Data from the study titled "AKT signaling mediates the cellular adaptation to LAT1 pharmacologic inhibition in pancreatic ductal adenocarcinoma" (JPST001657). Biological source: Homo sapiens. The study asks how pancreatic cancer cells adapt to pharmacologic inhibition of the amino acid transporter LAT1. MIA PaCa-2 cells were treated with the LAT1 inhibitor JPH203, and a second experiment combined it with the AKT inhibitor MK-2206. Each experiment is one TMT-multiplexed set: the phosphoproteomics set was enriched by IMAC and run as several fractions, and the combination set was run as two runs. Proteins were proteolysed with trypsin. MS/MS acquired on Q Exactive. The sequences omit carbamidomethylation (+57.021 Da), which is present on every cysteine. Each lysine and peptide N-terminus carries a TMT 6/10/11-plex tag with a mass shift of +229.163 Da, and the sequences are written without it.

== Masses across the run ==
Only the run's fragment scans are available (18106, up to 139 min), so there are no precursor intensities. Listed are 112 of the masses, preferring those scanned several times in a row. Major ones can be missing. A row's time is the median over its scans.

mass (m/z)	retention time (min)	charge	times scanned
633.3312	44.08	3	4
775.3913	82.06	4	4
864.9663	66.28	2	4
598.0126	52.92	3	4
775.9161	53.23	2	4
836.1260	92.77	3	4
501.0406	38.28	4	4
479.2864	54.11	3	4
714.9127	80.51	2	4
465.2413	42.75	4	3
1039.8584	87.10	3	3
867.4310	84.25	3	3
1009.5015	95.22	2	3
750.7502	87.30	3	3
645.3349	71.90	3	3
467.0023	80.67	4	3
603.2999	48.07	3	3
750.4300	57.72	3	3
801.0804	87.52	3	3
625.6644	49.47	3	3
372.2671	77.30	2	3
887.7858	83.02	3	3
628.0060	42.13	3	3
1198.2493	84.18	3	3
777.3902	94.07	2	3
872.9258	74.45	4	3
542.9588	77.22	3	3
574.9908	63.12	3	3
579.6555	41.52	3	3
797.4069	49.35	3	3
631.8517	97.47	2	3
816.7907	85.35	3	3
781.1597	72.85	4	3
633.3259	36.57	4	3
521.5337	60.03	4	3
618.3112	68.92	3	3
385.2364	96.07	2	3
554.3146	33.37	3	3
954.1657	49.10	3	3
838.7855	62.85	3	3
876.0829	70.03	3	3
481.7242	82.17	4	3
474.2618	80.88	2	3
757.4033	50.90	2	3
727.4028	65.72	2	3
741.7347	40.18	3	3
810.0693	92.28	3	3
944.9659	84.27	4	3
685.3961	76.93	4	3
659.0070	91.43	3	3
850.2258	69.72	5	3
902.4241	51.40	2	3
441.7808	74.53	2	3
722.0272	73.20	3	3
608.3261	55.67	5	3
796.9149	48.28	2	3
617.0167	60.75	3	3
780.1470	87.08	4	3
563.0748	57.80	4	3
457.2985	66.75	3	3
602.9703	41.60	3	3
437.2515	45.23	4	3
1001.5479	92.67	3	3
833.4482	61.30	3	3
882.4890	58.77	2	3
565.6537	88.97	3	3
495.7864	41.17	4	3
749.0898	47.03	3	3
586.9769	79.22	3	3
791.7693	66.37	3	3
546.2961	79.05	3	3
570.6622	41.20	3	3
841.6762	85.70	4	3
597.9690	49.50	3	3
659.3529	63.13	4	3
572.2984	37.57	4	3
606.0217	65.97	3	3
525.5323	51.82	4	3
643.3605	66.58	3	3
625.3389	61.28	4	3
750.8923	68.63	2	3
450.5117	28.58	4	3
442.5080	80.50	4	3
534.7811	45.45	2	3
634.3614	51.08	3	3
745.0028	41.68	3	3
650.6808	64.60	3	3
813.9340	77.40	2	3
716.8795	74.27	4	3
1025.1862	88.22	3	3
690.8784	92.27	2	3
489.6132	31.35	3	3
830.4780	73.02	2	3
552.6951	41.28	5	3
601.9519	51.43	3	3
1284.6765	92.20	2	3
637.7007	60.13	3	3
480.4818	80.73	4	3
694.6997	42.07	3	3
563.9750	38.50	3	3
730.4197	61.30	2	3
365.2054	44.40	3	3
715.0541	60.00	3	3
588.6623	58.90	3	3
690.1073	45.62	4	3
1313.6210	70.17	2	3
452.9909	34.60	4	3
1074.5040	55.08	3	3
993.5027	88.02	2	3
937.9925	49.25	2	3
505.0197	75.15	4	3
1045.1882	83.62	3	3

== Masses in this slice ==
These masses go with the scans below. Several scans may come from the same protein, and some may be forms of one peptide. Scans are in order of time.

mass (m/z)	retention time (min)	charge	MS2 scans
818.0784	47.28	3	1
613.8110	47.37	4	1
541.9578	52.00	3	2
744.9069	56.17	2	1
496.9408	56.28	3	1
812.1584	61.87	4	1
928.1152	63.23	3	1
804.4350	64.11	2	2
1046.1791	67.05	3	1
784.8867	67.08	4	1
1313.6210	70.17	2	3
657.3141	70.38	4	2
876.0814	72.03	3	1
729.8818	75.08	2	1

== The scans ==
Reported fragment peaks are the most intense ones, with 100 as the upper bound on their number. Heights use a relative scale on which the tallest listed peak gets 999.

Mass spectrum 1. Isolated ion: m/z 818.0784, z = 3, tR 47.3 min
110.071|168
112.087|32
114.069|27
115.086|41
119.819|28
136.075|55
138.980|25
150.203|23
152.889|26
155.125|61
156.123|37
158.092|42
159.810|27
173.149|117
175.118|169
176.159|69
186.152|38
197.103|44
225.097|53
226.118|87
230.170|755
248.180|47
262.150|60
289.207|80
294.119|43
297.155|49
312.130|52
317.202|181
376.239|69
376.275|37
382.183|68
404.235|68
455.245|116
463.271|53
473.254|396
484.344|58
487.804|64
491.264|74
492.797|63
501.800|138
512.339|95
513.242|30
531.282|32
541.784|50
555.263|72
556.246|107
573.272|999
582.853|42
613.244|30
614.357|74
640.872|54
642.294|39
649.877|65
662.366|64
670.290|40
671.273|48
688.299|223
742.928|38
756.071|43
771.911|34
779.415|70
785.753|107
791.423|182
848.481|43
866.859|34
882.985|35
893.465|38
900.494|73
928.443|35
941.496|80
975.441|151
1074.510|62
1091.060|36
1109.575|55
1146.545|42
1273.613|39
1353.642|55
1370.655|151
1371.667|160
Possible peptides:
1. SSSPGKPQAVSS[Phospho]LN[Deamidated]SSHSR, 0.90
Source protein: AF4/FMR2 family member 4 (AFF4, Q9UHB7)
Matched peaks:
imm(H): 110.071
imm(R-17): 112.087
y1-17: 158.092
y1: 175.118
int. SH-28: 197.103
int. SH: 225.097
int. PQ: 226.118
intact tag: 230.170
y2: 262.150
a1: 289.207
int. SSH-18: 294.119
int. PQA: 297.155
int. SSH: 312.130
b1: 317.202
a2: 376.239
y3-17: 382.183
b2: 404.235
a3: 463.271
b3-18: 473.254
b3: 491.264
b6-18(2+): 492.797
b6(2+): 501.800
int. PGK: 512.339
y5-18: 555.263
y5-17: 556.246
y5: 573.272
b8(2+): 614.357
b9-18(2+): 640.872
b9(2+): 649.877
y6-18: 670.290
y6-17: 671.273
y6: 688.299
b11(2+): 742.928

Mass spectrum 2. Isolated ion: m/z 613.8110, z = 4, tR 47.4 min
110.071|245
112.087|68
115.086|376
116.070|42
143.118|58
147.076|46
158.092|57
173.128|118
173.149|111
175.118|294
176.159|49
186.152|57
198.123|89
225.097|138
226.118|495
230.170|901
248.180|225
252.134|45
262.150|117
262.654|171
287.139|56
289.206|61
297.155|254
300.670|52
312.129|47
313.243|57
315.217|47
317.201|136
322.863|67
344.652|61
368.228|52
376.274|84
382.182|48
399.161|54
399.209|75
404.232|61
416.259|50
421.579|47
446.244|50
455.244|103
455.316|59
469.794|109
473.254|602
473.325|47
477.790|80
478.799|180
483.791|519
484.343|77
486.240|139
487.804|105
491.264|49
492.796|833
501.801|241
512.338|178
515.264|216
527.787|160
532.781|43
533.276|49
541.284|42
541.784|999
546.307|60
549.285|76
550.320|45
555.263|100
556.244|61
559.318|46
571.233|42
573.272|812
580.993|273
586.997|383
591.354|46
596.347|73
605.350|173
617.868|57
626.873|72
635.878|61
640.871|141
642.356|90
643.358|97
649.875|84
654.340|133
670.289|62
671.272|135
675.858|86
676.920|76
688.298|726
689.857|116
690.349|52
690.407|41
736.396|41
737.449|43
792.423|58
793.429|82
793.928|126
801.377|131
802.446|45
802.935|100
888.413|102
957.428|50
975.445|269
Same neutral mass as scan 1, in a different charge state and at about the same time. A modification may sit on another residue here, which would move the fragments between the two sites. The peaks in common include that scan's b2, b3, b6(2+), b9(2+), y1, y2, y5 and y6.
Possible peptides:
1. SSSPGKPQAVS[Phospho]SLN[Deamidated]SSHSR, 0.90
Source protein: AF4/FMR2 family member 4 (AFF4, Q9UHB7)
Matched peaks:
imm(H): 110.071
imm(R-17): 112.087
y1-17: 158.092
y1: 175.118
intact tag: 230.170
y2: 262.150
y5(2+): 287.139
a1: 289.206
int. PQA: 297.155
int. SSH: 312.129
b1: 317.201
y6(2+): 344.652
y3-17: 382.182
int. SSHS: 399.161
y3: 399.209
b2: 404.232
b3-18: 473.254
y4: 486.240
b3: 491.264
b6-18(2+): 492.796
b6(2+): 501.801
int. PGK: 512.338
y5-18: 555.263
y5-17: 556.244
y5: 573.272
b8-18(2+): 605.350
b9-18(2+): 640.871
b9(2+): 649.875
y6-18: 670.289
y6-17: 671.272
y6: 688.298
b10-18(2+): 690.407
int. PGKPQ: 737.449
y7: 801.377
y8: 888.413
y9-98: 957.428

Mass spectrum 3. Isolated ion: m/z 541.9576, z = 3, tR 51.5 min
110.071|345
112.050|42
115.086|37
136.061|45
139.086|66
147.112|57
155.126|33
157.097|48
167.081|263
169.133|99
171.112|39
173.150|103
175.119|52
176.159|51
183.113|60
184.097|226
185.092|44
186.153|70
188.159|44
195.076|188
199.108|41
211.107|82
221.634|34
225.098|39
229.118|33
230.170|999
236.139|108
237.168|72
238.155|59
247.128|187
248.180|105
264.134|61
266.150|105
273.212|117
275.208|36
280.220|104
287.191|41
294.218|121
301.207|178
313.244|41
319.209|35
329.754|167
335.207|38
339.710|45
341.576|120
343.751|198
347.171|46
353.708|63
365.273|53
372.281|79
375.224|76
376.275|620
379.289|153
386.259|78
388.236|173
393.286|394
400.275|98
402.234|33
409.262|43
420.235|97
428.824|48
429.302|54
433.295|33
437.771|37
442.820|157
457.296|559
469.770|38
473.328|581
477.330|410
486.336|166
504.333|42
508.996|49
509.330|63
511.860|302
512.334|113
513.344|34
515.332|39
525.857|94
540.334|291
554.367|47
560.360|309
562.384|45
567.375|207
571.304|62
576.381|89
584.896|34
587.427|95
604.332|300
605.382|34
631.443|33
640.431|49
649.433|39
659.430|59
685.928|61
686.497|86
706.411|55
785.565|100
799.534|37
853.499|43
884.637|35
Possible peptides:
1. AVGM[Oxidation]PS[Phospho]PVSPK, 0.99
Source protein: AF4/FMR2 family member 4 (AFF4, Q9UHB7)
Matched peaks:
intact tag: 230.170
y2(2+): 237.168
a1: 273.212
b1: 301.207
a2: 372.281
y1: 376.275
b2: 400.275
a3: 429.302
b3: 457.296
y2: 473.328
b4-64: 540.334
y3: 560.360
b4: 604.332
y4: 659.430

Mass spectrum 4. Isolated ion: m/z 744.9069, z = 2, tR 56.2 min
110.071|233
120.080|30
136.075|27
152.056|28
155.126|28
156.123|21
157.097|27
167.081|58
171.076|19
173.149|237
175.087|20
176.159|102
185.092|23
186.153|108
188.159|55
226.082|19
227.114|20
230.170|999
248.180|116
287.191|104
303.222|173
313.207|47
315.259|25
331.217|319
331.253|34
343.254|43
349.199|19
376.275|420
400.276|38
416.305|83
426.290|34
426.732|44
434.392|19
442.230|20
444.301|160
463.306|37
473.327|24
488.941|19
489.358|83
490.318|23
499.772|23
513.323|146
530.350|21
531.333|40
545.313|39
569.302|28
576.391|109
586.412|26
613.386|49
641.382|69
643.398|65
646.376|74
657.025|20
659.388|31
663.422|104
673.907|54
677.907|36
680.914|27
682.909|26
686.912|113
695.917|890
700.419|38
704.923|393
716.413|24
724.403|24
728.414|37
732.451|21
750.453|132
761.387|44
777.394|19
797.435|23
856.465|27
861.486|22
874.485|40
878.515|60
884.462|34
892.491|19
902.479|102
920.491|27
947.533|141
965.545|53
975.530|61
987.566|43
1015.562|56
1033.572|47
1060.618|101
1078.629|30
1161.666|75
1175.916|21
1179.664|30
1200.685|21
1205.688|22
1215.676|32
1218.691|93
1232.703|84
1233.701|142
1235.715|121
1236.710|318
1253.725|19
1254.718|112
Possible peptides:
1. TIS[Phospho]QSSSLK, 0.98
Source protein: AF4/FMR2 family member 4 (AFF4, Q9UHB7)
Matched peaks:
intact tag: 230.170
a1: 303.222
b1: 331.217
y1: 376.275
a2: 416.305
b2-18: 426.290
b2: 444.301
y2: 489.358
b3-98: 513.323
y3: 576.391
b4-98: 641.382
y4: 663.422
precursor-98(2+): 695.917
b5-98: 728.414
y5-18: 732.451
y5: 750.453
y6-17: 861.486
y6: 878.515
b7-98: 902.479
y7-98: 947.533
b8-98: 1015.562
y8-98: 1060.618

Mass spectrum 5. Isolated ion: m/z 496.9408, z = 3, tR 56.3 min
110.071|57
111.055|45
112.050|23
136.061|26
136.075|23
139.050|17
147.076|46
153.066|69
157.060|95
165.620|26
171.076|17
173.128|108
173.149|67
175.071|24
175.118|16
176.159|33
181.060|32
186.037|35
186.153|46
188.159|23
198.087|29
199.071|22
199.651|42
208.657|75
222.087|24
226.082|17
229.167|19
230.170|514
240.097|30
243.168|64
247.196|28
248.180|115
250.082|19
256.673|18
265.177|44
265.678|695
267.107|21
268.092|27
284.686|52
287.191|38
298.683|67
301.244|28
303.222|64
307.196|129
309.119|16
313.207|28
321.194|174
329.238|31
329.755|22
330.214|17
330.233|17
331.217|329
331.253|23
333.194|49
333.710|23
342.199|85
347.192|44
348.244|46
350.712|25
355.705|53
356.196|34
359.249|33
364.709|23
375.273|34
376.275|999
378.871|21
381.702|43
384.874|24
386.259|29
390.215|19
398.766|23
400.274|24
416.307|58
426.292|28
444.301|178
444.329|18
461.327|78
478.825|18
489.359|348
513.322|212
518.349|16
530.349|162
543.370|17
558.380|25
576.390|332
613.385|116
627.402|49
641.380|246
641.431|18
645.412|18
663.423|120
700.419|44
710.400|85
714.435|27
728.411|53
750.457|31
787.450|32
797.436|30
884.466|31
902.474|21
Same neutral mass as scan 4, in a different charge state and at about the same time. Shared peaks include that scan's b1, b2, y1, y2, y3, y4 and y5.
Possible peptides:
1. TIS[Phospho]QSSSLK, 0.99
Source protein: AF4/FMR2 family member 4 (AFF4, Q9UHB7)
Matched peaks:
int. SS-28: 147.076
int. SS-18: 157.060
int. SS: 175.071
intact tag: 230.170
a1: 303.222
b1: 331.217
y1-17: 359.249
y1: 376.275
a2: 416.307
b2-18: 426.292
b2: 444.301
y2: 489.359
b3-98: 513.322
y3-18: 558.380
y3: 576.390
b4-98: 641.380
y4-18: 645.412
y4: 663.423
b5-98: 728.411
y5: 750.457
b7-98: 902.474

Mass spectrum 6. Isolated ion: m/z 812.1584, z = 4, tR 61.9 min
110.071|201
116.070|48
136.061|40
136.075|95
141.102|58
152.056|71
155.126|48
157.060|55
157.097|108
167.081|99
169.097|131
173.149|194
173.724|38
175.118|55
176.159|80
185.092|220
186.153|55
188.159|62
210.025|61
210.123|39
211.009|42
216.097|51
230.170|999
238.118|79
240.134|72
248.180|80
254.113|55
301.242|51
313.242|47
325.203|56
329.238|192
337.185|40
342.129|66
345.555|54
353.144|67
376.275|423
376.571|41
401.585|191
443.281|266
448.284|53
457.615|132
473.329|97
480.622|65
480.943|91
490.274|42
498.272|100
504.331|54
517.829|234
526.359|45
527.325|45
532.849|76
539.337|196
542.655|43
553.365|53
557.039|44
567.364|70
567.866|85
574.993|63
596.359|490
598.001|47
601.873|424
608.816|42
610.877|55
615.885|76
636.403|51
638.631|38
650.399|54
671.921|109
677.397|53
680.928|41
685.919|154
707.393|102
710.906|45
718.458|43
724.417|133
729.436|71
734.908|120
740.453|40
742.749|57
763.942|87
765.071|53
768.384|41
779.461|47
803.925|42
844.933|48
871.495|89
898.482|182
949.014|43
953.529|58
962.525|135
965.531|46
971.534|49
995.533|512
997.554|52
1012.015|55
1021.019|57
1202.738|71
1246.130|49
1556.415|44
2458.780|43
Possible peptides:
1. VNPHKVS[Phospho]PASS[Phospho]VDSNIPSSQGYK, 0.55
2. VNPHKVS[Phospho]PASSVDS[Phospho]NIPSSQGYK, 0.40
Source protein: AF4/FMR2 family member 4 (AFF4, Q9UHB7)
Matched peaks, taking the likeliest candidate:
imm(H): 110.071
imm(Y): 136.075
int. PA-28: 141.102
int. PS-28: 157.097
int. PS-18: 167.081
int. PA: 169.097
int. PS: 185.092
int. SQ: 216.097
intact tag: 230.170
a1: 301.242
b1: 329.238
b5(3+): 345.555
y1: 376.275
b2: 443.281
b9(3+): 490.274
y7(2+): 498.272
b5(2+): 517.829
y2: 539.337
b6(2+): 567.364
b6(2+) 13C: 567.866
y3: 596.359
b7-98(2+): 601.873
b8-98(2+): 650.399
b4: 677.397
b9-98(2+): 685.919
y4-17: 707.393
y4: 724.417
b10-98(2+): 729.436
b9(2+): 734.908
y6: 898.482
y7: 995.533
b7-98: 1202.738

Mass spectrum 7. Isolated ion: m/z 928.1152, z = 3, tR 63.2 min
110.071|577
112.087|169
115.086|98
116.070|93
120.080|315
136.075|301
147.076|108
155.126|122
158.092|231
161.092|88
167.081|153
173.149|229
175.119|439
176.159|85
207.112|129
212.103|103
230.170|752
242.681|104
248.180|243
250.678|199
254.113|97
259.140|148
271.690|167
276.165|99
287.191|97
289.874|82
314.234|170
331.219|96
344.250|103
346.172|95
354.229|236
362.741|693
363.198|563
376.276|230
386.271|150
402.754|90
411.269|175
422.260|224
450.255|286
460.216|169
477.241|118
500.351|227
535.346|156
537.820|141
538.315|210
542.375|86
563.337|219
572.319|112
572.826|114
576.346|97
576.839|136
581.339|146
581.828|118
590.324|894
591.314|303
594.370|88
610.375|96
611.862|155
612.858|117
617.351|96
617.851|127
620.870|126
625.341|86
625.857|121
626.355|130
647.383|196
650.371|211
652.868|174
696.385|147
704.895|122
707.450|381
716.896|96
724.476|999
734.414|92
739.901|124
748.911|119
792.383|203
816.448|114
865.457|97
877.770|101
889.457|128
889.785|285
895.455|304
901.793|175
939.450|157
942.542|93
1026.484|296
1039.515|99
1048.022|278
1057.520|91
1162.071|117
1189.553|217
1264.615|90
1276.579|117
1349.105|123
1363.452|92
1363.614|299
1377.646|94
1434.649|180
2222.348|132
Possible peptides:
1. RRLS[Phospho]PPSSSAASSYSFSDLNSTR, 0.99
Source protein: Emerin (EMD, P50402)
Matched peaks:
imm(R-17): 112.087
imm(F): 120.080
imm(Y): 136.075
y1-17: 158.092
y1: 175.119
intact tag: 230.170
y2-17: 259.140
b2(2+): 271.690
y2: 276.165
y3-17: 346.172
b4-98(2+): 362.741
y3: 363.198
b1: 386.271
b5-98(2+): 411.269
y4-17: 460.216
y4: 477.241
b2: 542.375
y5-18: 572.319
y5: 590.324
b10-98(2+): 625.857
b10-98(2+) 13C: 626.355
b12-98(2+): 704.895
b4-98: 724.476
y7: 792.383
precursor-98(3+): 895.455
y8: 939.450
y9: 1026.484
b18-98(2+): 1048.022
y10: 1189.553
y11: 1276.579
y12: 1363.614
y13: 1434.649

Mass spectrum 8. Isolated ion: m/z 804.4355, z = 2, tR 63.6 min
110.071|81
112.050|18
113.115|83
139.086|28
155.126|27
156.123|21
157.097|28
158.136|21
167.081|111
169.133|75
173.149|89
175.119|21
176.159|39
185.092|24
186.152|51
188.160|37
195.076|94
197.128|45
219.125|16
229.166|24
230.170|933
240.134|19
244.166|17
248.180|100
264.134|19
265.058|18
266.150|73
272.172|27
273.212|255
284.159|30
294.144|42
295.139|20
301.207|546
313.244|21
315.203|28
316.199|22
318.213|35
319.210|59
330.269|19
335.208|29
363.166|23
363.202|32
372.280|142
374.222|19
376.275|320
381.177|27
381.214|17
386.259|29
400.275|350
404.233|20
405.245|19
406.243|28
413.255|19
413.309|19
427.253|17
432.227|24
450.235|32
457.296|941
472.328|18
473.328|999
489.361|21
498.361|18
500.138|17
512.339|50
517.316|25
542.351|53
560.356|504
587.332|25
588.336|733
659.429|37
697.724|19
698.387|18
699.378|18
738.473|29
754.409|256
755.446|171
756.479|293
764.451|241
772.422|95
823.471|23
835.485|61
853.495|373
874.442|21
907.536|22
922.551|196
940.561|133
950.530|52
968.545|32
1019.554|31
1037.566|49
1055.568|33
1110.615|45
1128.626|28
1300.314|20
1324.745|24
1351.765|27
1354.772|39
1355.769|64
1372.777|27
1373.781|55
Against scan 3, this peptide measures about 15.99 Da lighter. Shared peaks include that scan's b1, b2, b3, y1, y2, y3 and y4. Shifted by that mass: that scan's b4 to 588.336.
Possible peptides:
1. AVGMPS[Phospho]PVSPK, 0.99
Source protein: AF4/FMR2 family member 4 (AFF4, Q9UHB7)
Matched peaks:
int. VG: 157.097
int. SP-18: 167.081
int. PV-28: 169.133
int. SP: 185.092
int. PV: 197.128
intact tag: 230.170
int. PS[Phospho]: 265.058
int. PVS-18: 266.150
a1: 273.212
int. PVS: 284.159
b1: 301.207
a2: 372.280
y1: 376.275
int. PVSP: 381.214
b2: 400.275
y6-98(2+): 413.255
b3: 457.296
y2: 473.328
y3-18: 542.351
y3: 560.356
b4: 588.336
y4: 659.429
y5-18: 738.473
b6-98: 754.409
precursor-98(2+): 755.446
y5: 756.479
y7-98: 922.551
b8-98: 950.530
b9-98: 1037.566
y9-98: 1110.615

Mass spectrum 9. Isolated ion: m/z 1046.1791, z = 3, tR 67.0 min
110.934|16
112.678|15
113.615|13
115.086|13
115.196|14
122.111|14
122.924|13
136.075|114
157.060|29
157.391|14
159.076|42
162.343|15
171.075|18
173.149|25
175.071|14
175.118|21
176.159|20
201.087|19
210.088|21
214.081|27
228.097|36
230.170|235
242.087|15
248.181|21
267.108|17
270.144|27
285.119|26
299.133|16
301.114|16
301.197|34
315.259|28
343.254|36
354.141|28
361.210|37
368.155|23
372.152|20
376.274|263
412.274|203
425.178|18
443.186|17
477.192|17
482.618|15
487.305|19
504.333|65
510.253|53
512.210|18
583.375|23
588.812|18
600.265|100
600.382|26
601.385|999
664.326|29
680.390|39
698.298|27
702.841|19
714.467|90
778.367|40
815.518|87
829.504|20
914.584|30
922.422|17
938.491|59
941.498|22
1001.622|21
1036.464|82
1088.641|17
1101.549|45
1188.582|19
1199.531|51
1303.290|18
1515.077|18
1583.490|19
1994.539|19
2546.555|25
Possible peptides:
1. LS[Phospho]PGNSGNYSSGASSASASGSSVTIPQK, 0.99
Source protein: AF4/FMR2 family member 4 (AFF4, Q9UHB7)
Matched peaks:
imm(Y): 136.075
int. SS-18: 157.060
int. AS: 159.076
int. SS: 175.071
intact tag: 230.170
y3(2+): 301.197
a1: 315.259
b1: 343.254
y1: 376.274
b2-98: 412.274
y2-17: 487.305
y2: 504.333
b2: 510.253
y3-18: 583.375
y3: 601.385
b4: 664.326
b5-98: 680.390
y4: 714.467
b5: 778.367
y5: 815.518
y6: 914.584
b7: 922.422
b8-98: 938.491
y7: 1001.622
b8: 1036.464
y8: 1088.641
b9-98: 1101.549
b10-98: 1188.582
b9: 1199.531

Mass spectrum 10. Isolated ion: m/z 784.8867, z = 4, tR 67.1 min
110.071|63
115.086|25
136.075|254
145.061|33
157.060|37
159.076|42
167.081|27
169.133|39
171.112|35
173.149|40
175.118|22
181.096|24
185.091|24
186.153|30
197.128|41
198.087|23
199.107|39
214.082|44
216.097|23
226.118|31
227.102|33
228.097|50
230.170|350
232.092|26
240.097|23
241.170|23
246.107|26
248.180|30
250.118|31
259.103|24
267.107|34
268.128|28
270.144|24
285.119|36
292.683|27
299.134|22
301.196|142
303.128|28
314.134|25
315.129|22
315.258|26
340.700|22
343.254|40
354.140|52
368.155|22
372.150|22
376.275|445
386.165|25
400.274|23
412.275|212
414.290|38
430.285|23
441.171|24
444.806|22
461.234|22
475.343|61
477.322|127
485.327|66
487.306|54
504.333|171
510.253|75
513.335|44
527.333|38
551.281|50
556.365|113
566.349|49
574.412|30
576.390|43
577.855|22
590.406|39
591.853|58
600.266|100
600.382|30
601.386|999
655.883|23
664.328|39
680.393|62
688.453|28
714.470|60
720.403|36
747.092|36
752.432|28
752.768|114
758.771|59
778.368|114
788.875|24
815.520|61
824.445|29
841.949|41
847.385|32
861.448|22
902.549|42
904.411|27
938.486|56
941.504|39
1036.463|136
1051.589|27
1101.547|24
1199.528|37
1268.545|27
The same neutral mass as scan 9, at another charge and at about the same time. The peaks in common include scan 9's b8, b9, y1, y2, y3, y3(2+), y4 and y5.
Possible peptides:
1. LS[Phospho]PGNSGNYSSGASSASASGSSVTIPQK, 0.90
Source protein: AF4/FMR2 family member 4 (AFF4, Q9UHB7)
Matched peaks:
imm(Y): 136.075
int. SG: 145.061
int. AS: 159.076
int. SGA-18: 198.087
int. SSG-18: 214.082
int. SGA: 216.097
int. PQ: 226.118
int. ASS-18: 228.097
intact tag: 230.170
int. SSG: 232.092
int. ASS: 246.107
int. GNS: 259.103
y3-17(2+): 292.683
y3(2+): 301.196
int. SSGA: 303.128
a1: 315.258
b1: 343.254
y1: 376.275
b2-98: 412.275
y2-17: 487.306
y2: 504.333
b2: 510.253
b4-98: 566.349
y3: 601.386
b4: 664.328
b5-98: 680.393
y4: 714.470
b5: 778.368
y5: 815.520
b7-98: 824.445
b6-18: 847.385
b7-18: 904.411
b8-98: 938.486
b8: 1036.463
b9-98: 1101.547
b9: 1199.528
b10-18: 1268.545

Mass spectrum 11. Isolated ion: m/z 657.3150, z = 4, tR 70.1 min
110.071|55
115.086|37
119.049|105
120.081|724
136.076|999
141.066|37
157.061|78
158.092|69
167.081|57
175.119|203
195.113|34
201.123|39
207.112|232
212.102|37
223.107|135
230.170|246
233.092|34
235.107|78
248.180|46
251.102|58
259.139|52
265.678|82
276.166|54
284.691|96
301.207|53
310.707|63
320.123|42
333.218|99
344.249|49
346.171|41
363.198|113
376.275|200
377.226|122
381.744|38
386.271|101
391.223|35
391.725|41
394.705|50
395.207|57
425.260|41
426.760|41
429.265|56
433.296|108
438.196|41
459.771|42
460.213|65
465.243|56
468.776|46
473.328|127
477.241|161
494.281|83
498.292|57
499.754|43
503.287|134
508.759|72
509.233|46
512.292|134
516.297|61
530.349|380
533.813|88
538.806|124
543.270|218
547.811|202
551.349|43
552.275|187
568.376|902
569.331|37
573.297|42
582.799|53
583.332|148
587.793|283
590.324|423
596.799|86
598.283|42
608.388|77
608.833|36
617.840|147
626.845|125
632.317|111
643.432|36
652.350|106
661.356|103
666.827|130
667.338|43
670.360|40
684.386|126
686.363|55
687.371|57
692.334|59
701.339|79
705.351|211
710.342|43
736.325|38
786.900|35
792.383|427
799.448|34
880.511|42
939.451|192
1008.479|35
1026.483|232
Against scan 7, the neutral mass is about 156.09 Da lighter. Shared peaks include that scan's y1, y2, y3, y4, y5, y7, y8 and y9.
Possible peptides:
1. RLS[Phospho]PPSSSAASSYSFSDLNSTR, 0.99
Source protein: Emerin (EMD, P50402)
Matched peaks:
imm(F): 120.081
imm(Y): 136.076
y1-17: 158.092
y1: 175.119
int. PP: 195.113
int. SF-28: 207.112
int. SY-28: 223.107
intact tag: 230.170
int. SY-18: 233.092
int. SF: 235.107
int. SY: 251.102
y2-17: 259.139
y2: 276.166
b3-98(2+): 284.691
b4-98(2+): 333.218
y3-17: 346.171
y3: 363.198
b5-98(2+): 381.744
b1: 386.271
b6-98(2+): 425.260
y4-17: 460.213
b6-18(2+): 465.243
b7-98(2+): 468.776
y4: 477.241
b7-18(2+): 508.759
b8-98(2+): 512.292
b9-98(2+): 547.811
b8-18(2+): 552.275
b3-98: 568.376
y5-17: 573.297
b10-98(2+): 583.332
b9-18(2+): 587.793
y5: 590.324
b9(2+): 596.799
b11-98(2+): 626.845
b10(2+): 632.317
b11-18(2+): 666.827
b12-98(2+): 670.360
y6: 705.351
b12-18(2+): 710.342
y7: 792.383
y8: 939.451
y9-18: 1008.479
y9: 1026.483

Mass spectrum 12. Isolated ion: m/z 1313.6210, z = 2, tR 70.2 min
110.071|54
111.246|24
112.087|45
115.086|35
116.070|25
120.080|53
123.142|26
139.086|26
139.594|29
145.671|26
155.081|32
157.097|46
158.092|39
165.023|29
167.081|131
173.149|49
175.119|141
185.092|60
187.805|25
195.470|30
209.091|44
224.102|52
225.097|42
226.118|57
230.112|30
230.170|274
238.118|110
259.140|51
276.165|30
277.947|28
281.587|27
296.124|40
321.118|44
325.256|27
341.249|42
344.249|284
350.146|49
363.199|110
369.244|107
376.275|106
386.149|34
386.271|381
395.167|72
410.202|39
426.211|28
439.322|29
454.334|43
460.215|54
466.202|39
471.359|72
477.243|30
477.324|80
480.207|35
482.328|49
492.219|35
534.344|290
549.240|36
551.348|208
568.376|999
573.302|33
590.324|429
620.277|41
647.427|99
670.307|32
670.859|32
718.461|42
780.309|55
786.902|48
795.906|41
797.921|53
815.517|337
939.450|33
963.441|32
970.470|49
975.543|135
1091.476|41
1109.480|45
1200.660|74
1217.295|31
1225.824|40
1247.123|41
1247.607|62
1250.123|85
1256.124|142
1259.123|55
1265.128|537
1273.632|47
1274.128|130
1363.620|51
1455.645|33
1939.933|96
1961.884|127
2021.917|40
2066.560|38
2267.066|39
Same neutral mass as scan 11, at another charge and at about the same time. Shared peaks include scan 11's b1, y1, y2, y3, y4, y5 and y8.
Possible peptides:
1. RLS[Phospho]PPSSSAASSYSFSDLNSTR, 0.55
2. RLSPPSSS[Phospho]AASSYSFSDLNSTR, 0.10
3. RLSPPS[Phospho]SSAASSYSFSDLNSTR, 0.10
4. RLSPPSS[Phospho]SAASSYSFSDLNSTR, 0.10
Source protein: Emerin (EMD, P50402)
Matched peaks, taking the likeliest candidate:
imm(R-17): 112.087
imm(F): 120.080
y1-17: 158.092
y1: 175.119
int. SAA: 230.112
intact tag: 230.170
y2-17: 259.140
y2: 276.165
y3: 363.199
b1: 386.271
y4-17: 460.215
a2: 471.359
y4: 477.243
b2-17: 482.328
b3-98: 568.376
y5-17: 573.302
y5: 590.324
y8: 939.450
y12: 1363.620

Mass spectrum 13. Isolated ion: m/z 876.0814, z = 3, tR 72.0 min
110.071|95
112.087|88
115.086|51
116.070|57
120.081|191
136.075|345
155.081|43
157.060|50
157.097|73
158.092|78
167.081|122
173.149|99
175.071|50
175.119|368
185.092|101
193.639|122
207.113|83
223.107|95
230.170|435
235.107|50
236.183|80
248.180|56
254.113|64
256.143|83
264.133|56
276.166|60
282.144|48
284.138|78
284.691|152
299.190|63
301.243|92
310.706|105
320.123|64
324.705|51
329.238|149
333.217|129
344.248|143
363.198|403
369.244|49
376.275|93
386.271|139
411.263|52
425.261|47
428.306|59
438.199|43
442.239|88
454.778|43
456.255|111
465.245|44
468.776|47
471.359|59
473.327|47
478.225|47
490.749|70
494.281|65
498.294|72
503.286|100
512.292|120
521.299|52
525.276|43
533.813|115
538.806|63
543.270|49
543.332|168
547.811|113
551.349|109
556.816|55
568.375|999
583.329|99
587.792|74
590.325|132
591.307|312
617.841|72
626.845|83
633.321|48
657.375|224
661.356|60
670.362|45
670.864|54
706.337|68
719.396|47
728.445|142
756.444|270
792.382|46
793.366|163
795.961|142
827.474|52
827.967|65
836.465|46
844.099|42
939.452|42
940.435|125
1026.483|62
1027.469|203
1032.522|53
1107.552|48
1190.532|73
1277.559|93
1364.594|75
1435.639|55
Same neutral mass as scan 11, at another charge, but 2 min later. The peaks in common include that scan's b1, y1, y2, y3, y5, y7, y8 and y9.
Possible peptides:
1. RLS[Phospho]PPSSSAASSYSFSDLNSTR, 0.99
Source protein: Emerin (EMD, P50402)
Matched peaks:
imm(R-17): 112.087
imm(F): 120.081
imm(Y): 136.075
y1-17: 158.092
y1: 175.119
b1(2+): 193.639
intact tag: 230.170
int. PPS-18: 264.133
y2: 276.166
int. PPS: 282.144
b3-98(2+): 284.691
b4-98(2+): 333.217
y3: 363.198
b1: 386.271
b6-98(2+): 425.261
b6-18(2+): 465.245
b7-98(2+): 468.776
a2: 471.359
b8-98(2+): 512.292
b9-98(2+): 547.811
b3-98: 568.375
b10-98(2+): 583.329
b9-18(2+): 587.792
y5: 590.325
b11-98(2+): 626.845
b12-98(2+): 670.362
b12-98(2+) 13C: 670.864
y7: 792.382
y8: 939.452
y9: 1026.483

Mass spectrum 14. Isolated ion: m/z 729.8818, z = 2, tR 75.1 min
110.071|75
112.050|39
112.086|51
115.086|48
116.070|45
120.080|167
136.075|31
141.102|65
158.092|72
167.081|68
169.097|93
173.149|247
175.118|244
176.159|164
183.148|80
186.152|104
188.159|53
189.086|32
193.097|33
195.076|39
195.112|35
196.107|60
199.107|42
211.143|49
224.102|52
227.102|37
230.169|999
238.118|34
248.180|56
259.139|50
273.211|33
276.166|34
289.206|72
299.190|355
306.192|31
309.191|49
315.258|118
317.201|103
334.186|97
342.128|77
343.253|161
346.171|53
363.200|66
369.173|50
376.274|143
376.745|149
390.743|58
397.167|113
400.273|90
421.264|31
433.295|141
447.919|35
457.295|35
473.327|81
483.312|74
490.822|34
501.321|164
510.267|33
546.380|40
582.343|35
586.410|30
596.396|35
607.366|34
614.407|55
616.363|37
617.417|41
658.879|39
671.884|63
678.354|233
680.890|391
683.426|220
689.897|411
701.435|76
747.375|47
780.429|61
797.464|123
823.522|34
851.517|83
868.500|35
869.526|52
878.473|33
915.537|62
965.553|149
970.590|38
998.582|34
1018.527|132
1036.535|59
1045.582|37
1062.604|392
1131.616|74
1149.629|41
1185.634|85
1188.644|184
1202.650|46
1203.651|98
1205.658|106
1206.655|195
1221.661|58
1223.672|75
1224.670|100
Possible peptides:
1. LGTLS[Phospho]PAFSTR, 0.99
Source protein: Staphylococcal nuclease domain-containing protein 1 (SND1, Q7KZF4)
Matched peaks:
imm(R-17): 112.086
imm(F): 120.080
y1-17: 158.092
y1: 175.118
intact tag: 230.169
y2-17: 259.139
y2: 276.166
a1: 315.258
b1: 343.253
y3-17: 346.171
y3: 363.200
b2: 400.273
a3: 473.327
b3-18: 483.312
b3: 501.321
y4: 510.267
a4: 586.410
b4-18: 596.396
b4: 614.407
y6: 678.354
precursor-98(2+): 680.890
b5-98: 683.426
y7-98: 747.375
b7-98: 851.517
b8-98: 998.582
y10-98: 1018.527

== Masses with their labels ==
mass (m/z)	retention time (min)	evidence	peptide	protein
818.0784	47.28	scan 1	SSSPGKPQAVSS[Phospho]LN[Deamidated]SSHSR	AFF4
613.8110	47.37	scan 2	SSSPGKPQAVS[Phospho]SLN[Deamidated]SSHSR	AFF4
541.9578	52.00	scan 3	AVGM[Oxidation]PS[Phospho]PVSPK	AFF4
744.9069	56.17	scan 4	TIS[Phospho]QSSSLK	AFF4
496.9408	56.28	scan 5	TIS[Phospho]QSSSLK	AFF4
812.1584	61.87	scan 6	VNPHKVS[Phospho]PASS[Phospho]VDSNIPSSQGYK (site uncertain)	AFF4
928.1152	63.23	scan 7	RRLS[Phospho]PPSSSAASSYSFSDLNSTR	EMD
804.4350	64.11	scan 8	AVGMPS[Phospho]PVSPK	AFF4
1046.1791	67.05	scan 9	LS[Phospho]PGNSGNYSSGASSASASGSSVTIPQK	AFF4
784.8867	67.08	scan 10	LS[Phospho]PGNSGNYSSGASSASASGSSVTIPQK	AFF4
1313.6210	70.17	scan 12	RLS[Phospho]PPSSSAASSYSFSDLNSTR (site uncertain)	EMD
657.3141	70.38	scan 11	RLS[Phospho]PPSSSAASSYSFSDLNSTR	EMD
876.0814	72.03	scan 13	RLS[Phospho]PPSSSAASSYSFSDLNSTR	EMD
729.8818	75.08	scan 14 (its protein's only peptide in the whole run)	LGTLS[Phospho]PAFSTR	SND1 (rests on one peptide)

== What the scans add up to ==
- Scans 1, 2, 3, 4, 5, 6, 8, 9 and 10: 5 peptides of AF4/FMR2 family member 4 (AFF4, Q9UHB7). These scans cover residues 178-196, 481-503, 834-842 and 1050-1088 of its 1163 residues.
- Scans 7, 11, 12 and 13: 2 peptides of Emerin (EMD, P50402). These scans cover residues 46-68 of its 254 residues.